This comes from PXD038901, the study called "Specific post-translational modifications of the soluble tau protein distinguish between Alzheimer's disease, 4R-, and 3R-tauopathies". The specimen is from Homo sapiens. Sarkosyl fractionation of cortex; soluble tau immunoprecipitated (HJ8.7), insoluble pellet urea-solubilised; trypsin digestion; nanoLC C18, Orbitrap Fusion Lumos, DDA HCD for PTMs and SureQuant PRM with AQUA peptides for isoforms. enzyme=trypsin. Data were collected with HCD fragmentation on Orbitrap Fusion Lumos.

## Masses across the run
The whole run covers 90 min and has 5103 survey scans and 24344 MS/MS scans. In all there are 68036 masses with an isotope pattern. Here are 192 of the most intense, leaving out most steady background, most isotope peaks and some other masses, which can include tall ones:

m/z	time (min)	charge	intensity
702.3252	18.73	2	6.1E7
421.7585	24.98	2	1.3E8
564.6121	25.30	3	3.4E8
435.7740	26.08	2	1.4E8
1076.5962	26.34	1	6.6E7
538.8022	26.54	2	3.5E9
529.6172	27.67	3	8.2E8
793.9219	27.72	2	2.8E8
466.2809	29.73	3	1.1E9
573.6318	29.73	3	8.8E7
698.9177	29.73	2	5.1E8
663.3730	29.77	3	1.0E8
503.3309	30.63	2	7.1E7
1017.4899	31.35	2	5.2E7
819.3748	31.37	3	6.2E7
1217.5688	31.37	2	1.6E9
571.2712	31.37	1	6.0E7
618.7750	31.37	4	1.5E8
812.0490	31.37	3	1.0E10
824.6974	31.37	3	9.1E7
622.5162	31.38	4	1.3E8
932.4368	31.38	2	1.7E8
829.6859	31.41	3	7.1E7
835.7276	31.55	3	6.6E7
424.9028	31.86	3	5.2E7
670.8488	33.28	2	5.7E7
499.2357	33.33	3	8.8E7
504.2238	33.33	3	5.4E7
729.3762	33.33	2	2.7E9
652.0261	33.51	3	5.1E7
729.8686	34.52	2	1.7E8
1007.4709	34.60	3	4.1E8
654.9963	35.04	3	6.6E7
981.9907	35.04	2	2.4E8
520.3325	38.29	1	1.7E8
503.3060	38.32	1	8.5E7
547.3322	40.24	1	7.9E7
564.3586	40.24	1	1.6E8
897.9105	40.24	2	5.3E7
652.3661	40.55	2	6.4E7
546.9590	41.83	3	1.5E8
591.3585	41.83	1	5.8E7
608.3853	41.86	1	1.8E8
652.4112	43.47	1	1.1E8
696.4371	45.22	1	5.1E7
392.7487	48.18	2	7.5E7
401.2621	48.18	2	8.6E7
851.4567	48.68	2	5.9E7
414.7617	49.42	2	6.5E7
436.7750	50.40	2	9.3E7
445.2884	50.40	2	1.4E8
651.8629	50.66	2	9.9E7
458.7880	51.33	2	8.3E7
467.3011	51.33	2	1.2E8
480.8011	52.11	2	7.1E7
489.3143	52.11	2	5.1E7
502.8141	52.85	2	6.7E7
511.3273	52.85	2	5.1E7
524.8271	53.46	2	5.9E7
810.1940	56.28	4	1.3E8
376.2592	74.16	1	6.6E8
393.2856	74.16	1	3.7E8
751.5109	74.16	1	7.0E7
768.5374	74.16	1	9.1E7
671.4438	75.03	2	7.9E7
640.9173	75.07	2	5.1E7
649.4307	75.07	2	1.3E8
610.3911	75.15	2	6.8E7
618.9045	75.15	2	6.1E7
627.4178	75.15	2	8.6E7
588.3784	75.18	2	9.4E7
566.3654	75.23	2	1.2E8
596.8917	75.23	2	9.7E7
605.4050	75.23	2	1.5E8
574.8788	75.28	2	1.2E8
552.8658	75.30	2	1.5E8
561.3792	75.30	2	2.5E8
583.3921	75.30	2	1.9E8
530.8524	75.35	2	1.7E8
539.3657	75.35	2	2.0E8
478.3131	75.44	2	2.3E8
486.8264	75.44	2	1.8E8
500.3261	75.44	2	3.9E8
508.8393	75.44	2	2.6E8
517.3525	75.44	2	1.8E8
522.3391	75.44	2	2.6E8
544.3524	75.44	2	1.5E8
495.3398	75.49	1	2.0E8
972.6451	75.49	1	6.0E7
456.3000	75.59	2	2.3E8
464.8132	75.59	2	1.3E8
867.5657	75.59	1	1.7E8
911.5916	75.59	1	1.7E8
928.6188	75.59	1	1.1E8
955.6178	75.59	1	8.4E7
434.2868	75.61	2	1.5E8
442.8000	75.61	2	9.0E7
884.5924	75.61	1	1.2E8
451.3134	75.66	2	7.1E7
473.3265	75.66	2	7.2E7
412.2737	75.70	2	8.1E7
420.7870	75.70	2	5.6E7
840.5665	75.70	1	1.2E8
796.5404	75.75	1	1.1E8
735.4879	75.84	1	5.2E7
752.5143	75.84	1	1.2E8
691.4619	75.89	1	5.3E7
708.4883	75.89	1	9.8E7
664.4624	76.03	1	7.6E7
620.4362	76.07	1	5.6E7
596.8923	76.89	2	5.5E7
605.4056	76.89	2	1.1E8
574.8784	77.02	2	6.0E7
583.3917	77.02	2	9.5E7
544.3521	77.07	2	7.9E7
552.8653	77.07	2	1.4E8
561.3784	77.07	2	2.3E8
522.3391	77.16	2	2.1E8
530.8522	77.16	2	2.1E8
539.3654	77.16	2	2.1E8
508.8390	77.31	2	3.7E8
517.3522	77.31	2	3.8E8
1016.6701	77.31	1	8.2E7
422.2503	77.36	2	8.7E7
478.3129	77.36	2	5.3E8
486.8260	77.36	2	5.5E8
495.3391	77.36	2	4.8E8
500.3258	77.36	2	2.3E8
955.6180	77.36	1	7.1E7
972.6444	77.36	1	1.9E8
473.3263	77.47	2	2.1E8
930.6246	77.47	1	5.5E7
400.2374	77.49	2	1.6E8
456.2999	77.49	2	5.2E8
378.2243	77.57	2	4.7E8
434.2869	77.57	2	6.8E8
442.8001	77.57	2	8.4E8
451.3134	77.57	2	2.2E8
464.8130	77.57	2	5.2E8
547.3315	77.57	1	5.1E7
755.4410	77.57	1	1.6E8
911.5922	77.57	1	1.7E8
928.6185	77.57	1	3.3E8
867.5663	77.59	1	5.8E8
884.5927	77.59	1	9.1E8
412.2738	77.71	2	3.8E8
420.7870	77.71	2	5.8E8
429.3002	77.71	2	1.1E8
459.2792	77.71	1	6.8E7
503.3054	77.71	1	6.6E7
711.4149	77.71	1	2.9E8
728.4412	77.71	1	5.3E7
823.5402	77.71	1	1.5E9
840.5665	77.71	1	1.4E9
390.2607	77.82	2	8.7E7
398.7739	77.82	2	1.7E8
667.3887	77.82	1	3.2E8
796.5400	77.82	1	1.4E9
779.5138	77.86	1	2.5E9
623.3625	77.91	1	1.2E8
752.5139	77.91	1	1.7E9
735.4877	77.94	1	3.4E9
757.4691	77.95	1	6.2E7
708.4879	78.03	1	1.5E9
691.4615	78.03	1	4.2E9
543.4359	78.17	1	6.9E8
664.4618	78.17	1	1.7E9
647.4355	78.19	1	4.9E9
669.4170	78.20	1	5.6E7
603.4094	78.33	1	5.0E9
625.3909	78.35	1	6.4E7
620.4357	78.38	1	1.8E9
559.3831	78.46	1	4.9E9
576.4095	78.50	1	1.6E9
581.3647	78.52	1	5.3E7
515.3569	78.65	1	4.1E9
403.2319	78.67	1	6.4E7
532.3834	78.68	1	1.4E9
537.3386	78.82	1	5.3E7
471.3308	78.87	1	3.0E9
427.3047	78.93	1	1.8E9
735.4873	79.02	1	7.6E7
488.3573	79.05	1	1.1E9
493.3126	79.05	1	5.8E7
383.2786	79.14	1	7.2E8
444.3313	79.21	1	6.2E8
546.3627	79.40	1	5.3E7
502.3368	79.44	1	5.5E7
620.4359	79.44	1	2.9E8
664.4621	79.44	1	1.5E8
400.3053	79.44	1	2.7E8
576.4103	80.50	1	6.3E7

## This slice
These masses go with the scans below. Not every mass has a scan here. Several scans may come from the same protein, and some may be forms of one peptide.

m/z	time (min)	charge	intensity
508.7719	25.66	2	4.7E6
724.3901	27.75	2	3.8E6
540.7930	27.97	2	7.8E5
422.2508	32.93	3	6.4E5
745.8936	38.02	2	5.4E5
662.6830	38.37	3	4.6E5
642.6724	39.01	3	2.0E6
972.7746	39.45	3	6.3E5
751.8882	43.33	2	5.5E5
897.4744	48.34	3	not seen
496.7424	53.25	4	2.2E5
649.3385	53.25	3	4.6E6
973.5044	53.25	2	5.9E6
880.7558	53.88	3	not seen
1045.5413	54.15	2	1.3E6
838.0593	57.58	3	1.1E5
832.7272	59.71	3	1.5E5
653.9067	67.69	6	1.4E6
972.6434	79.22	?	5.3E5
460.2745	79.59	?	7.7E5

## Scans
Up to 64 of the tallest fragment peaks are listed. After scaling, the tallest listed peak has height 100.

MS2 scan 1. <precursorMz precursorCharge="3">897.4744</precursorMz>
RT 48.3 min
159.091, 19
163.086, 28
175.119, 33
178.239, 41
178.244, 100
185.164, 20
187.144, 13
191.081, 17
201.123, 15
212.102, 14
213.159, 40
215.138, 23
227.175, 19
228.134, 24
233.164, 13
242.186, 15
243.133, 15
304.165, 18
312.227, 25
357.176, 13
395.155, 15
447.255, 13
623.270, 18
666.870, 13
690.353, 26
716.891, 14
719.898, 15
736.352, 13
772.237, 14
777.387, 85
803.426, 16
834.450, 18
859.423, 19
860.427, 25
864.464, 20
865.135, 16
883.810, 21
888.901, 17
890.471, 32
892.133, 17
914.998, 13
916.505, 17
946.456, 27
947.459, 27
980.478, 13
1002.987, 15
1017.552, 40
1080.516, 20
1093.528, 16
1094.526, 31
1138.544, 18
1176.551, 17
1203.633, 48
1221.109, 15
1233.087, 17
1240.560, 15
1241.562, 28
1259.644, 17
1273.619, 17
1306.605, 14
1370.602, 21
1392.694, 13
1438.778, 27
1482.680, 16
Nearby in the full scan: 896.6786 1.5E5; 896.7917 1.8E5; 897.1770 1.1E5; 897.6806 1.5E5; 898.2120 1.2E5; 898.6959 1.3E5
Shortlist:
#1 (carb)-FLEQQNKVLDTKWTLLQEQGTK	outside chance
Source protein: Keratin, type II cytoskeletal 6C (KRT6C, P48668) (or a close relative), if the peptide is right
Assigned peaks: Imm-W 159.091, a1 163.086, b1 191.081, b2 304.165, y12^2+ 716.891, y7 803.426, y8 916.505, y9 1017.552, y10 1203.633

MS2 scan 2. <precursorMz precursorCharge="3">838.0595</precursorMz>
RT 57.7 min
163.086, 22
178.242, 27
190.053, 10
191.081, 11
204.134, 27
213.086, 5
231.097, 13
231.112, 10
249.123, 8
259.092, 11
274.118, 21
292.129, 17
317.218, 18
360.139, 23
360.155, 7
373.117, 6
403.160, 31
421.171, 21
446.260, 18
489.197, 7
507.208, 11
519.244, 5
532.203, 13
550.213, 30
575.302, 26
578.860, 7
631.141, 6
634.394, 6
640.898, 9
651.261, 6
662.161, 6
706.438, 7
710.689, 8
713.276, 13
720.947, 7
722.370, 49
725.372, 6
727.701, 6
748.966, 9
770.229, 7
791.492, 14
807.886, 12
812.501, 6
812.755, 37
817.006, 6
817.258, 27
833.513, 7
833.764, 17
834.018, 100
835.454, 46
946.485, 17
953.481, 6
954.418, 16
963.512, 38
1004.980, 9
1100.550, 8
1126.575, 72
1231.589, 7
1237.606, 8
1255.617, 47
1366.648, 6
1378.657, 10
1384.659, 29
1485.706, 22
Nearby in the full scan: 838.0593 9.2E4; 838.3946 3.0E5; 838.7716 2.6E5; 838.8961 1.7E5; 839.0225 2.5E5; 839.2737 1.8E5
Shortlist:
#1 (ac)-M(ox)NSLSEANTKFMFDLFQQFR	probable
Source protein: Serpin B3 (SERPINB3, P29508) (or a close relative)
Assigned peaks: b1 190.053, b3-H2O 373.117, y5 725.372, y7 953.481, y16^2+ 1004.980, y8 1100.550, y9 1231.589, y10 1378.657

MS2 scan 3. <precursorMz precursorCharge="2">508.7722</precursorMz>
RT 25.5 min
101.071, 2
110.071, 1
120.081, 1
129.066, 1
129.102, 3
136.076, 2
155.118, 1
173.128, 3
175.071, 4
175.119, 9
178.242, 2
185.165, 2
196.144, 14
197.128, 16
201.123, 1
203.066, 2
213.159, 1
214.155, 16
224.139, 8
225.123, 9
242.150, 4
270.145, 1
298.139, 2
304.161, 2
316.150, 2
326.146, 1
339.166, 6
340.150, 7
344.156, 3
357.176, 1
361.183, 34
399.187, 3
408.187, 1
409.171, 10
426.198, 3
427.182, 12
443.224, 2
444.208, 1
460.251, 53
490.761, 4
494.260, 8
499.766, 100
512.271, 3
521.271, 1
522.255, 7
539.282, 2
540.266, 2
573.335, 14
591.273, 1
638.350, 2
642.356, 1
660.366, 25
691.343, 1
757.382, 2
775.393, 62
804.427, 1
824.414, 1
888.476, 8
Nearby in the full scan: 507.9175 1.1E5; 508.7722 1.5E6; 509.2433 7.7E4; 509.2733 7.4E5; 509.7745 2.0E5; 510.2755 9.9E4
Shortlist:
#1 QLDSIVGER	secure
Source protein: Keratin, type II cytoskeletal 6C (KRT6C, P48668) (or a close relative)
Assigned peaks: a1 101.071, int. SI-CO 173.128, int. DS-CO 175.071, y1 175.119, int. IV-CO 185.165, int. SI 201.123, int. DS 203.066, int. IV 213.159, a2 214.155, b2-H2O 224.139, b2-NH3 225.123, b2 242.150, int. LDS-H2O 298.139, y2 304.161, int. LDS 316.150, b3-H2O 339.166, b3-NH3 340.150, y3-NH3 344.156, b3 357.176, y3 361.183, b4-H2O 426.198, b4-NH3 427.182, y4-NH3 443.224, b4 444.208, y4 460.251, precursor-H2O^2+ 499.766, b5-H2O 539.282, b5-NH3 540.266, y5 573.335, b6-H2O 638.350, y6-H2O 642.356, y6 660.366, y7-H2O 757.382, y7 775.393, b8-H2O 824.414, y8 888.476

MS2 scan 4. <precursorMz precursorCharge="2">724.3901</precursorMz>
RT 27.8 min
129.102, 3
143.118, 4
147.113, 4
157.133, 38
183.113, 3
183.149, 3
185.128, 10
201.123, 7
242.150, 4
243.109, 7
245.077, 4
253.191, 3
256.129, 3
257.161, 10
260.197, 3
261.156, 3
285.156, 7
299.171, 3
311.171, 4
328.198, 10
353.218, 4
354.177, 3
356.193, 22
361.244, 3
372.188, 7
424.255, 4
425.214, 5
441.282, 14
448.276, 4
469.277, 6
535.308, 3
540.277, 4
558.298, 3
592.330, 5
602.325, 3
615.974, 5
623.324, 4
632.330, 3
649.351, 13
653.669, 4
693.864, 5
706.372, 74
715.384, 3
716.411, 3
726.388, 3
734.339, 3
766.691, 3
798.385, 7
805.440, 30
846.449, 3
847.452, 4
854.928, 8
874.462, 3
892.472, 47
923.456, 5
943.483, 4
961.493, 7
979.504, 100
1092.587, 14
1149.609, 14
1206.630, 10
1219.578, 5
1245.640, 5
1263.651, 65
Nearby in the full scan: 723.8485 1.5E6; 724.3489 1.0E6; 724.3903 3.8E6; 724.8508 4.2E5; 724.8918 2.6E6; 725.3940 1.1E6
Shortlist:
#1 AIGGGLSSVGGGSSTIK	secure
Source protein: Keratin, type II cytoskeletal 6C (KRT6C, P48668) (or a close relative)
Assigned peaks: y1-H2O 129.102, y1 147.113, a2 157.133, int. LS-H2O 183.113, b2 185.128, int. LS 201.123, b3 242.150, y2 260.197, int. IGGG 285.156, b4 299.171, a5 328.198, b5 356.193, y3 361.244, a6 441.282, y4 448.276, b6 469.277, y5 535.308, y6 592.330, y15-H2O^2+ 623.324, y15^2+ 632.330, y7 649.351, y8 706.372, precursor-H2O^2+ 715.384, y9 805.440, y10-H2O 874.462, y10 892.472, y11-H2O 961.493, y11 979.504, y12 1092.587, y13 1149.609, y14 1206.630, y15-H2O 1245.640, y15 1263.651

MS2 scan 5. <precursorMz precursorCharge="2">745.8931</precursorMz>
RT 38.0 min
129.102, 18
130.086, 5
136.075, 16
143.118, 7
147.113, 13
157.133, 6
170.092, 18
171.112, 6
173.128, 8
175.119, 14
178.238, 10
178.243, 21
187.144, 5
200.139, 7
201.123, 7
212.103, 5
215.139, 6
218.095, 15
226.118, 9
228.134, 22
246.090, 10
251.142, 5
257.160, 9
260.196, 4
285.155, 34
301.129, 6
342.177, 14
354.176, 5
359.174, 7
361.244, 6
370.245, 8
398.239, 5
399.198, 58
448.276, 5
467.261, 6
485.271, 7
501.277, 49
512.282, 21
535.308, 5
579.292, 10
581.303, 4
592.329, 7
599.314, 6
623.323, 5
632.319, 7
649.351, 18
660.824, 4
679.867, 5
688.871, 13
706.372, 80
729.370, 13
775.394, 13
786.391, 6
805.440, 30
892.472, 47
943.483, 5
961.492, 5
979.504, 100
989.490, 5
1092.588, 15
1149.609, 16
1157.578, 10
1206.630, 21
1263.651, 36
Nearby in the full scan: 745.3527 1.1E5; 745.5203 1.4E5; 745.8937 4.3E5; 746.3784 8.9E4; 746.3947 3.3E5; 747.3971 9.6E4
Against scan 4, the neutral mass is about 43.01 Da heavier. The peaks in common include that scan's y8, y9, y10, y11, y12, y13, y14 and y15. Shifted by that mass: scan 4's b2 to 228.134, b3 to 285.155, b4 to 342.177, b5 to 399.198, b6 to 512.282.
Shortlist:
#1 (carb)-AIGGGLSSVGGGSSTIK	probable
Source protein: Keratin, type II cytoskeletal 6C (KRT6C, P48668) (or a close relative)
Assigned peaks: y1-H2O 129.102, y1-NH3 130.086, int. IG-CO 143.118, y1 147.113, int. IG 171.112, int. LS-CO 173.128, int. TI-CO 187.144, a2 200.139, int. LS 201.123, int. TI 215.139, b2 228.134, a3 257.160, y2 260.196, b3 285.155, b4 342.177, y3 361.244, b5 399.198, y4 448.276, b6 512.282, y5 535.308, b7-H2O 581.303, y6 592.329, b7 599.314, y15-H2O^2+ 623.323, y7 649.351, y16-H2O^2+ 679.867, y16^2+ 688.871, y8 706.372, y9 805.440, y10 892.472, y11-H2O 961.492, y11 979.504, y12 1092.588, y13 1149.609, y14 1206.630, y15 1263.651

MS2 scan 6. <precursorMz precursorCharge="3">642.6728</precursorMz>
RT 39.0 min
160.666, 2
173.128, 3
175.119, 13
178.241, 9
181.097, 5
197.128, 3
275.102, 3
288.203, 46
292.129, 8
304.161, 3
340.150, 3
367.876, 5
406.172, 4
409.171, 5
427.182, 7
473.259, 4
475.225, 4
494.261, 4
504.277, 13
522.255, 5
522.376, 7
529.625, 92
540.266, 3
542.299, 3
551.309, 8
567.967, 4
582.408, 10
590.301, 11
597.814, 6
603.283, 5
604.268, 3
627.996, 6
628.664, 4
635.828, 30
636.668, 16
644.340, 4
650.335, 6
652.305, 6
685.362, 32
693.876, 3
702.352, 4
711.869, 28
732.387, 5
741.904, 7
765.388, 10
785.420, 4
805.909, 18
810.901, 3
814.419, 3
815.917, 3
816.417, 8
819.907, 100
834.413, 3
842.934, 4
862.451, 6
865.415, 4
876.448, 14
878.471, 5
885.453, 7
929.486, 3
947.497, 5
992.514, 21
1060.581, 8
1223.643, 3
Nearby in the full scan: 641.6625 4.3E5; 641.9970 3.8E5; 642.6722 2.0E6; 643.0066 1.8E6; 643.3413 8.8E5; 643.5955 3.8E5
Shortlist:
#1 (pyro)-QLDSIVGERGRLDSELR	secure
Source protein: Keratin, type II cytoskeletal 6C (KRT6C, P48668) (or a close relative)
Assigned peaks: y1 175.119, a2 197.128, y2 288.203, b3 340.150, b4-H2O 409.171, b4 427.182, y8^2+ 473.259, y4 504.277, b5-H2O 522.255, y14^3+ 529.625, b5 540.266, y9-H2O^2+ 542.299, y9^2+ 551.309, y15^3+ 567.967, b11^2+ 597.814, y11-NH3^2+ 635.828, precursor-H2O^3+ 636.668, y11^2+ 644.340, y12-NH3^2+ 685.362, y12^2+ 693.876, b13^2+ 711.869, y6 732.387, y13-NH3^2+ 741.904, y14-NH3^2+ 785.420, b15-H2O^2+ 810.901, b15^2+ 819.907, y15-NH3^2+ 842.934, b16^2+ 876.448
Probably mixed in: YQNLLNEFSR (2+, m/z 642.32): b2 292.129, b3 406.172, y5 652.305, y6 765.388, y7 878.471, y8 992.514

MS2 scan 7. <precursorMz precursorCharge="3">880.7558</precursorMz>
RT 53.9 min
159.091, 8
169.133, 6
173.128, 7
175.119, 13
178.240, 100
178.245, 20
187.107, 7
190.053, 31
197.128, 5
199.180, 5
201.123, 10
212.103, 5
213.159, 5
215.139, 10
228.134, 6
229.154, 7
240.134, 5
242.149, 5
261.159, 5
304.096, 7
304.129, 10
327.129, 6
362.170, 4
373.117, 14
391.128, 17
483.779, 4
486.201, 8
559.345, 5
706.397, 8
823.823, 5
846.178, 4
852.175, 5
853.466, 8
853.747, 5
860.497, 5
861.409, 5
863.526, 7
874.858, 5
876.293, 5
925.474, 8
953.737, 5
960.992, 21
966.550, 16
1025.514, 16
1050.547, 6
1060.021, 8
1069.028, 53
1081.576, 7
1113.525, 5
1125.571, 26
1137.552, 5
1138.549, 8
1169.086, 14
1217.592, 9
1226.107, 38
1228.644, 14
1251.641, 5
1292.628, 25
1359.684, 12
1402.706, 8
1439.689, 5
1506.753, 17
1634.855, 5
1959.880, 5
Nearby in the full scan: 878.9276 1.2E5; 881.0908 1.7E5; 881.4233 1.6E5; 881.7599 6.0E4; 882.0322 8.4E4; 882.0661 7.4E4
Against scan 2, the neutral mass is about 128.09 Da heavier. Recurring here: scan 2's b1. Moved by the same mass: scan 2's y5 to 853.466 (y6 here), y7 to 1081.576 (y8 here), y8 to 1228.644 (y9 here), y9 to 1359.684 (y10 here), y10 to 1506.753 (y11 here).
Shortlist:
#1 (ac)-M(ox)NSLSEANTKFMFDLFQQFRK	secure
Source protein: Serpin B3 (SERPINB3, P29508) (or a close relative)
Assigned peaks: int. SL-CO 173.128, b1 190.053, int. SL 201.123, int. LF 261.159, b2 304.096, b3-CH4SO 327.129, b3-H2O 373.117, b3 391.128, y7^2+ 483.779, b4-H2O 486.201, y5 706.397, y6 853.466, y14^2+ 925.474, y15^2+ 960.992, y7 966.550, y16^2+ 1025.514, y17-H2O^2+ 1060.021, y17^2+ 1069.028, y8 1081.576, y18^2+ 1125.571, y19^2+ 1169.086, y20-NH3^2+ 1217.592, y20^2+ 1226.107, y9 1228.644, y10 1359.684, y11 1506.753, y12 1634.855

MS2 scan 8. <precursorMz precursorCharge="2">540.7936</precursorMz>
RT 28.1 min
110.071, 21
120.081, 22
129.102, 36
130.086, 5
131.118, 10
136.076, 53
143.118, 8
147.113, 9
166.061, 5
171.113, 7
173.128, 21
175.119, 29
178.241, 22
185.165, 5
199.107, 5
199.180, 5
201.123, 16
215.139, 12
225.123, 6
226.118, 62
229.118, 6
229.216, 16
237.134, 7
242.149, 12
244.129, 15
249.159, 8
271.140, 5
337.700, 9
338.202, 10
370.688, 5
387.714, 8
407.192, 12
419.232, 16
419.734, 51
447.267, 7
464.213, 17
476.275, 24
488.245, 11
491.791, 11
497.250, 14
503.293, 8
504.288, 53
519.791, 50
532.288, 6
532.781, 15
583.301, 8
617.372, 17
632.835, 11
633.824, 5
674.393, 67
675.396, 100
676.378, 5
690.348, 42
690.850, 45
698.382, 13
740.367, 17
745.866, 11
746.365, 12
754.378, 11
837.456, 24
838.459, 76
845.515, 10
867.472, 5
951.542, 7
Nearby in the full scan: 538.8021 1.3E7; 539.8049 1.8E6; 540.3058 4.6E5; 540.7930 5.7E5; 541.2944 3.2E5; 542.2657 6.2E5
Shortlist:
#1 (carb)-SLYGLGGSKR	probable
Source protein: Keratin, type II cytoskeletal 6C (KRT6C, P48668) (or a close relative)
Assigned peaks: Imm-Y 136.076, y1 175.119, b2-H2O 226.118, b2 244.129, y7^2+ 337.700, b3 407.192, y8^2+ 419.232, y4 447.267, b4 464.213, y5 504.288, y6 617.372, y7 674.393, y8 837.456

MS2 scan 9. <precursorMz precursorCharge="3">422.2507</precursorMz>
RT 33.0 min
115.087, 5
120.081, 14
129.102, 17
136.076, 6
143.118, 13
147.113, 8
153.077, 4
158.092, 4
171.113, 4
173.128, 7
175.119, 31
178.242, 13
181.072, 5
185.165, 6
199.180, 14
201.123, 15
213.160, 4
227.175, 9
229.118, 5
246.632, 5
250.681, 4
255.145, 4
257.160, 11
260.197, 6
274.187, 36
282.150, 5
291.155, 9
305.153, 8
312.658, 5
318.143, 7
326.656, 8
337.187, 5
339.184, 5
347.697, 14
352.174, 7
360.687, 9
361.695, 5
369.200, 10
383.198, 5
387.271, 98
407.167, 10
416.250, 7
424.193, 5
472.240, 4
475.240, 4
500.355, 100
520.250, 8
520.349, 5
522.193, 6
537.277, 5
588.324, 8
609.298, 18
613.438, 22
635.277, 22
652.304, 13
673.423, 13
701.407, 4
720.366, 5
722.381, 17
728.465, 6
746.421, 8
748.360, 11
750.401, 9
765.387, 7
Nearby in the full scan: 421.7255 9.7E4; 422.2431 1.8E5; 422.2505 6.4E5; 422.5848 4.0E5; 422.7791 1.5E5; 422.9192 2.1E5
Shortlist:
#1 (carb)-HKDIDILIVR	probable
Source protein: Isocitrate dehydrogenase [NAD] subunit gamma, mitochondrial (IDH3G, P51553)
Assigned peaks: a1 153.077, y1-NH3 158.092, y1 175.119, b1 181.072, int. IV-CO 185.165, int. IL-CO 199.180, int. DI-CO 201.123, int. IV 213.160, int. IL 227.175, int. DI 229.118, y4^2+ 250.681, y2-NH3 257.160, y2 274.187, b2-H2O 291.155, b5-NH3^2+ 318.143, b5^2+ 326.656, b6^2+ 383.198, y3 387.271, b3-NH3 407.167, precursor-H2O^3+ 416.250, b3 424.193, int. KDID 472.240, y4 500.355, b4-NH3 520.250, b4 537.277, y5 613.438, b5-NH3 635.277, b5 652.304, y6 728.465, b6-NH3 748.360, b6 765.387

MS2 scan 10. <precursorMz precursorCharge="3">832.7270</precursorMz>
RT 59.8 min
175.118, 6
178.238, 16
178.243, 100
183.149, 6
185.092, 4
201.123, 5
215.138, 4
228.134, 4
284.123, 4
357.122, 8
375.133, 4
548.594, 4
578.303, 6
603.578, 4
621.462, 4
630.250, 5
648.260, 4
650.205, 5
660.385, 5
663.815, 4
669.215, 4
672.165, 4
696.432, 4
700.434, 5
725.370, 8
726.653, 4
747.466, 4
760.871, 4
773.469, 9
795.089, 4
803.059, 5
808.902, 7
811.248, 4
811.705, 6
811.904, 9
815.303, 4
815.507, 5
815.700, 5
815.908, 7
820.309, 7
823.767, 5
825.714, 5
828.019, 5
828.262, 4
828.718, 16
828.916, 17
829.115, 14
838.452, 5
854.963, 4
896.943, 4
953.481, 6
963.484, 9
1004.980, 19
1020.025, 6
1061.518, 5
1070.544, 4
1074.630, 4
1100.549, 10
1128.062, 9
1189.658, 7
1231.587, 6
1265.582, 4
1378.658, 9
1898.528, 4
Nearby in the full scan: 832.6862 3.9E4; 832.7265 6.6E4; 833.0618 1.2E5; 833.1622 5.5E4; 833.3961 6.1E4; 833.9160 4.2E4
Against scan 2, this peptide measures about 16.00 Da lighter. Recurring here: that scan's y5, y7, y8, y9, y10 and y16^2+.
Shortlist:
#1 (ac)-MNSLSEANTKFMFDLFQQFR	secure
Source protein: Serpin B3 (SERPINB3, P29508) (or a close relative)
Assigned peaks: y1 175.118, b3-H2O 357.122, b3 375.133, y4 578.303, y5 725.370, y6 838.452, y14^2+ 896.943, y7 953.481, y16^2+ 1004.980, y17^2+ 1061.518, y8 1100.549, y9 1231.587, b11 1265.582, y10 1378.658

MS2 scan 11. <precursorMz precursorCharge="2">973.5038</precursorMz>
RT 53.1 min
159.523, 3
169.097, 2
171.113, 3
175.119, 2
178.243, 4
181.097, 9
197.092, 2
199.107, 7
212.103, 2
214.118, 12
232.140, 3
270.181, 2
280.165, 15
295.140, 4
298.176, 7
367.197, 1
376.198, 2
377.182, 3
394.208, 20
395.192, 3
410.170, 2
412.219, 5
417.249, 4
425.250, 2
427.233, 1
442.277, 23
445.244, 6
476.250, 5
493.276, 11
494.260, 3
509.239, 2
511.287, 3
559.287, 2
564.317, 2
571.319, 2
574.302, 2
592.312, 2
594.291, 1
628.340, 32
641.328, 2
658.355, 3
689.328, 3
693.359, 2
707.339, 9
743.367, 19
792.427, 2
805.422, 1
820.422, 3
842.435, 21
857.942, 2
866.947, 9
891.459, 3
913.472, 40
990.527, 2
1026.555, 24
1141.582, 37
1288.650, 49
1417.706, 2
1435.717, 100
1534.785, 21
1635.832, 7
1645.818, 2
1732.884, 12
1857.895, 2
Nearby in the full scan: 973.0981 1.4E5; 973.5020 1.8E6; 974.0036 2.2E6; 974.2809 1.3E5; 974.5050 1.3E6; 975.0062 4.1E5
Shortlist:
#1 VNPTVFFDIAVDGEPLGR	secure
Source protein: Peptidyl-prolyl cis-trans isomerase A (PPIA, P62937)
Assigned peaks: int. AV 171.113, y1 175.119, int. PT-H2O 181.097, b2-NH3 197.092, int. PT 199.107, int. NP 212.103, b2 214.118, y2 232.140, int. PTV-H2O 280.165, int. PTV 298.176, b4-H2O 394.208, b4-NH3 395.192, int. FFD 410.170, b4 412.219, y4-NH3 425.250, y4 442.277, int. PTVF 445.244, b5-H2O 493.276, b5-NH3 494.260, int. VFFD 509.239, b5 511.287, y5 571.319, int. PTVFF 592.312, y6 628.340, b6-NH3 641.328, b6 658.355, int. PTVFFD 707.339, y7 743.367, b7 805.422, y8 842.435, y16-H2O^2+ 857.942, y16^2+ 866.947, y9 913.472, y10 1026.555, y11 1141.582, y12 1288.650, y13-H2O 1417.706, y13 1435.717, y14 1534.785, y15 1635.832, y16 1732.884

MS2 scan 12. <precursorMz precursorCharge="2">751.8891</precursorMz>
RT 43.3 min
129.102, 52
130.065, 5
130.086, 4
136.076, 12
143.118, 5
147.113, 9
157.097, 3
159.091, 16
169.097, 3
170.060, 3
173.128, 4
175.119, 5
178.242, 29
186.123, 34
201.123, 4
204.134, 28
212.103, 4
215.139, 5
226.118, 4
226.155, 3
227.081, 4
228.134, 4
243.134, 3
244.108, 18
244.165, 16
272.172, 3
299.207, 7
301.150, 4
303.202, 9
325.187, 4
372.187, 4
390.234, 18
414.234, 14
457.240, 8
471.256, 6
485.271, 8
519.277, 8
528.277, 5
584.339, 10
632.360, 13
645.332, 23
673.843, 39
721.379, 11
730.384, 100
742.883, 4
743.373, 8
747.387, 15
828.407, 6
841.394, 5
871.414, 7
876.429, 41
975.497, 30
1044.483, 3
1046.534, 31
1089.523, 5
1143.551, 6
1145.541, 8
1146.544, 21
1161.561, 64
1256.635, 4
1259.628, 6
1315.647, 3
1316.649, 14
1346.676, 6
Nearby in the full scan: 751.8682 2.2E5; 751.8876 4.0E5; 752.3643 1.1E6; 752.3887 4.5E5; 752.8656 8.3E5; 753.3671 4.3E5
Shortlist:
#1 (carb)-LGKDAVEDLESVGK	probable
Source protein: Dermcidin (DCD, P81605)
Assigned peaks: a1 129.102, y1-NH3 130.086, y1 147.113, b1 157.097, a2 186.123, y2 204.134, int. LE-CO 215.139, int. LE 243.134, int. GKD 301.150, y3 303.202, b3-NH3 325.187, int. GKDA 372.187, y4 390.234, int. KDAV 414.234, b4 457.240, y5 519.277, b5 528.277, y6 632.360, y12^2+ 645.332, y13^2+ 673.843, precursor-H2O^2+ 742.883, precursor-NH3^2+ 743.373, y7 747.387, b8 871.414, y8 876.429, y9 975.497, y10 1046.534, y11-H2O 1143.551, y11 1161.561, y13 1346.676

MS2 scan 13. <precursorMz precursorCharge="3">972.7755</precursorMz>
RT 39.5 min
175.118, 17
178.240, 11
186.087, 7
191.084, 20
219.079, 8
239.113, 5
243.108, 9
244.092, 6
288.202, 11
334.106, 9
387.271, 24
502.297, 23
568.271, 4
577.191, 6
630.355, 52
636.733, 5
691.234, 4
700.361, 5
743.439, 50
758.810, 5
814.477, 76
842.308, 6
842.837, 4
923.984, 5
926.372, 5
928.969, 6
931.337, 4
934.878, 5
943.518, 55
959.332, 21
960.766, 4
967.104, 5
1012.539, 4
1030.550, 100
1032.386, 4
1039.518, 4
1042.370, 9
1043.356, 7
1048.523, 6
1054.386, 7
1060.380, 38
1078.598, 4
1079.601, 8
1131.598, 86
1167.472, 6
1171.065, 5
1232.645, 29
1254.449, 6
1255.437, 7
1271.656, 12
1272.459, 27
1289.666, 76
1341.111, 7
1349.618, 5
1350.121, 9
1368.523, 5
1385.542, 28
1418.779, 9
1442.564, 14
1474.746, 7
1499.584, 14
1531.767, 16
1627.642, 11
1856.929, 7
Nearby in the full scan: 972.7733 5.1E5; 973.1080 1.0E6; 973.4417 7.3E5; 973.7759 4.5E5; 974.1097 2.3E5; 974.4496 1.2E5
Shortlist:
#1 SMDNENMHTPDIGGQGTTSEAIQDVIR	secure
Source protein: Isocitrate dehydrogenase [NAD] subunit gamma, mitochondrial (IDH3G, P51553)
Assigned peaks: y1 175.118, int. GQ 186.087, a2 191.084, b2 219.079, int. HT 239.113, int. GGQ 243.108, int. NE 244.092, y2 288.202, b3 334.106, y3 387.271, y4 502.297, int. PDIGGQ 568.271, b5 577.191, y5 630.355, b11^2+ 636.733, b6 691.234, y13-H2O^2+ 700.361, y6 743.439, y7 814.477, b16^2+ 842.837, y18^2+ 928.969, a8 931.337, b18-H2O^2+ 934.878, y8 943.518, b8 959.332, precursor-NH3^3+ 967.104, y9-H2O 1012.539, y9 1030.550, a9 1032.386, y20-NH3^2+ 1039.518, b9-H2O 1042.370, b9-NH3 1043.356, b9 1060.380, y10 1131.598, y11 1232.645, b11-H2O 1254.449, b11-NH3 1255.437, y12-H2O 1271.656, b11 1272.459, y12 1289.666, y25-NH3^2+ 1341.111, y25^2+ 1349.618, y25^2+ M+1 1350.121, b12-NH3 1368.523, b12 1385.542, b13 1442.564, y14 1474.746, b14 1499.584, y15 1531.767, b15 1627.642, y18 1856.929

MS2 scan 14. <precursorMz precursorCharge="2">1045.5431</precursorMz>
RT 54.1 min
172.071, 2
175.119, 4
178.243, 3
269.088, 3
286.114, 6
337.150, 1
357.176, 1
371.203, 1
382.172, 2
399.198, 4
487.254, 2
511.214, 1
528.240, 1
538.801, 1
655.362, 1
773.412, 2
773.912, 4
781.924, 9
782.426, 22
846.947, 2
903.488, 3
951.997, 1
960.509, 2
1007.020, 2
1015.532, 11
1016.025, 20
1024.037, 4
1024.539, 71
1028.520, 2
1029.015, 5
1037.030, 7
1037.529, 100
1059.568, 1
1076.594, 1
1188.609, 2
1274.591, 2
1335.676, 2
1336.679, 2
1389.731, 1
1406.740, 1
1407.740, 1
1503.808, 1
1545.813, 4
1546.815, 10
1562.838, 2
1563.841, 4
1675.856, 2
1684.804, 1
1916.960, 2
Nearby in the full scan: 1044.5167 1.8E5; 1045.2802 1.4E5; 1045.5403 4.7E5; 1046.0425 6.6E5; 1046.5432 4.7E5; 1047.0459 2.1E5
Shortlist:
#1 (carb)-QNLEPLFEQYINNLRR	uncertain
Source protein: Keratin, type II cytoskeletal 6C (KRT6C, P48668) (or a close relative), if the peptide is right
Assigned peaks: b1 172.071, y1 175.119, b2-NH3 269.088, b2 286.114, a3 371.203, b3-NH3 382.172, b3 399.198, b4-NH3 511.214, b4 528.240, y8^2+ 538.801, y5-NH3 655.362, y12-NH3^2+ 773.412, y12-NH3^2+ M+1 773.912, y12^2+ 781.924, precursor-NH3^2+ 1037.030, y8-NH3 1059.568, y8 1076.594, y9-NH3 1188.609, y10-NH3 1335.676, y10-NH3 M+1 1336.679, y12-NH3 1545.813, y12 1562.838

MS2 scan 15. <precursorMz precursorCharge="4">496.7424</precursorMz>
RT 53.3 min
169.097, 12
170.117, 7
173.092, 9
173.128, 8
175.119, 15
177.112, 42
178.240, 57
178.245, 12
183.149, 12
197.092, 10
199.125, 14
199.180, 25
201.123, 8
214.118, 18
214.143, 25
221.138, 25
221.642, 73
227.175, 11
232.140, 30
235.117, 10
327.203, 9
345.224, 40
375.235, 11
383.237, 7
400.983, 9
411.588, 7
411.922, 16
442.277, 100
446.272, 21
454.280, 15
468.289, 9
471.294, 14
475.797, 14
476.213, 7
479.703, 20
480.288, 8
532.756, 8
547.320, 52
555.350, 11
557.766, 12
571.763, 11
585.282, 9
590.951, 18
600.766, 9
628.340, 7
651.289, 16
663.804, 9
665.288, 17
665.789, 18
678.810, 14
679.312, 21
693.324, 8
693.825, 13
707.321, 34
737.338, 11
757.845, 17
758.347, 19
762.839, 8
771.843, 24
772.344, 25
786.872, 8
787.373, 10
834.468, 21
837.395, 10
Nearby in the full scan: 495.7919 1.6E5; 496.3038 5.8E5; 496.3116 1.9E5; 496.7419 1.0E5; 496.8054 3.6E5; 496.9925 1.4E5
Shortlist: unknown

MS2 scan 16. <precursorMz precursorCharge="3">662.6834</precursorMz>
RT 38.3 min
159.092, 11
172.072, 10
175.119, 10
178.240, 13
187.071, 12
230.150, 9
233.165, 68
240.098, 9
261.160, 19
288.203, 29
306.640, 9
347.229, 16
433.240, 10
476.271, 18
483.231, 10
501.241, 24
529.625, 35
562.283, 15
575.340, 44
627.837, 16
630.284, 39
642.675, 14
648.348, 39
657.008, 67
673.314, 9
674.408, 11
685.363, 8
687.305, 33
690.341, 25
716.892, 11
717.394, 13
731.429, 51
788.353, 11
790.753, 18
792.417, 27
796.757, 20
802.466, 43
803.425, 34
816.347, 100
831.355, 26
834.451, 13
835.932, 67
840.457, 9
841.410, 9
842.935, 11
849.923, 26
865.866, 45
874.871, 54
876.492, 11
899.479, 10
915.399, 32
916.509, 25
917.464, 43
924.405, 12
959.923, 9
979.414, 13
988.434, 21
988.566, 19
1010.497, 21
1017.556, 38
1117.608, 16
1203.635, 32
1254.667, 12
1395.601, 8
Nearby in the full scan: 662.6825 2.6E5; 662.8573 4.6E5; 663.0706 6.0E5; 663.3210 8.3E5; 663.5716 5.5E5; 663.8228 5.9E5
Shortlist: unknown

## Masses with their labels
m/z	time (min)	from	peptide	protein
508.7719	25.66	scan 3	QLDSIVGER	KRT6C (or a close relative)
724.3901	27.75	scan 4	AIGGGLSSVGGGSSTIK	KRT6C (or a close relative)
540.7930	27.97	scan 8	(carb)-SLYGLGGSKR	KRT6C (or a close relative)
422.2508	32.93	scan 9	(carb)-HKDIDILIVR	IDH3G
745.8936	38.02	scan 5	(carb)-AIGGGLSSVGGGSSTIK	KRT6C (or a close relative)
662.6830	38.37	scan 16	unassigned	-
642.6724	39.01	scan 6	(pyro)-QLDSIVGERGRLDSELR	KRT6C (or a close relative)
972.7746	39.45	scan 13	SMDNENMHTPDIGGQGTTSEAIQDVIR	IDH3G
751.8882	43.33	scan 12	(carb)-LGKDAVEDLESVGK	DCD
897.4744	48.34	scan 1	(carb)-FLEQQNKVLDTKWTLLQEQGTK (only a guess)	KRT6C (or a close relative), if the peptide is right
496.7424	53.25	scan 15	unassigned	-
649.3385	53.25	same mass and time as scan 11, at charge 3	VNPTVFFDIAVDGEPLGR	PPIA
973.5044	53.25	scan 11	VNPTVFFDIAVDGEPLGR	PPIA
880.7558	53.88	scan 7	(ac)-M(ox)NSLSEANTKFMFDLFQQFRK	SERPINB3 (or a close relative)
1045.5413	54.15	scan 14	(carb)-QNLEPLFEQYINNLRR (only a guess)	KRT6C (or a close relative), if the peptide is right
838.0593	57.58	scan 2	(ac)-M(ox)NSLSEANTKFMFDLFQQFR	SERPINB3 (or a close relative)
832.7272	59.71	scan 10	(ac)-MNSLSEANTKFMFDLFQQFR	SERPINB3 (or a close relative)
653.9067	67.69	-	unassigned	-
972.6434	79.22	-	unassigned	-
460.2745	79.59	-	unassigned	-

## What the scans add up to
- Scans 2, 7 and 10: 2 peptides of Serpin B3 (SERPINB3, P29508). These scans cover residues 1-21 of its 390 residues. Each could also come from a close relative.
- Scans 3, 4, 5, 6 and 8: 4 peptides of Keratin, type II cytoskeletal 6C (KRT6C, P48668). These scans cover residues 60-69, 224-240 and 534-550 of its 564 residues. Each could also come from a close relative. Scans 1 and 14 may belong here too.
- Scans 9 and 13: 2 peptides of Isocitrate dehydrogenase [NAD] subunit gamma, mitochondrial (IDH3G, P51553). These scans cover residues 158-167 and 355-381 of its 393 residues.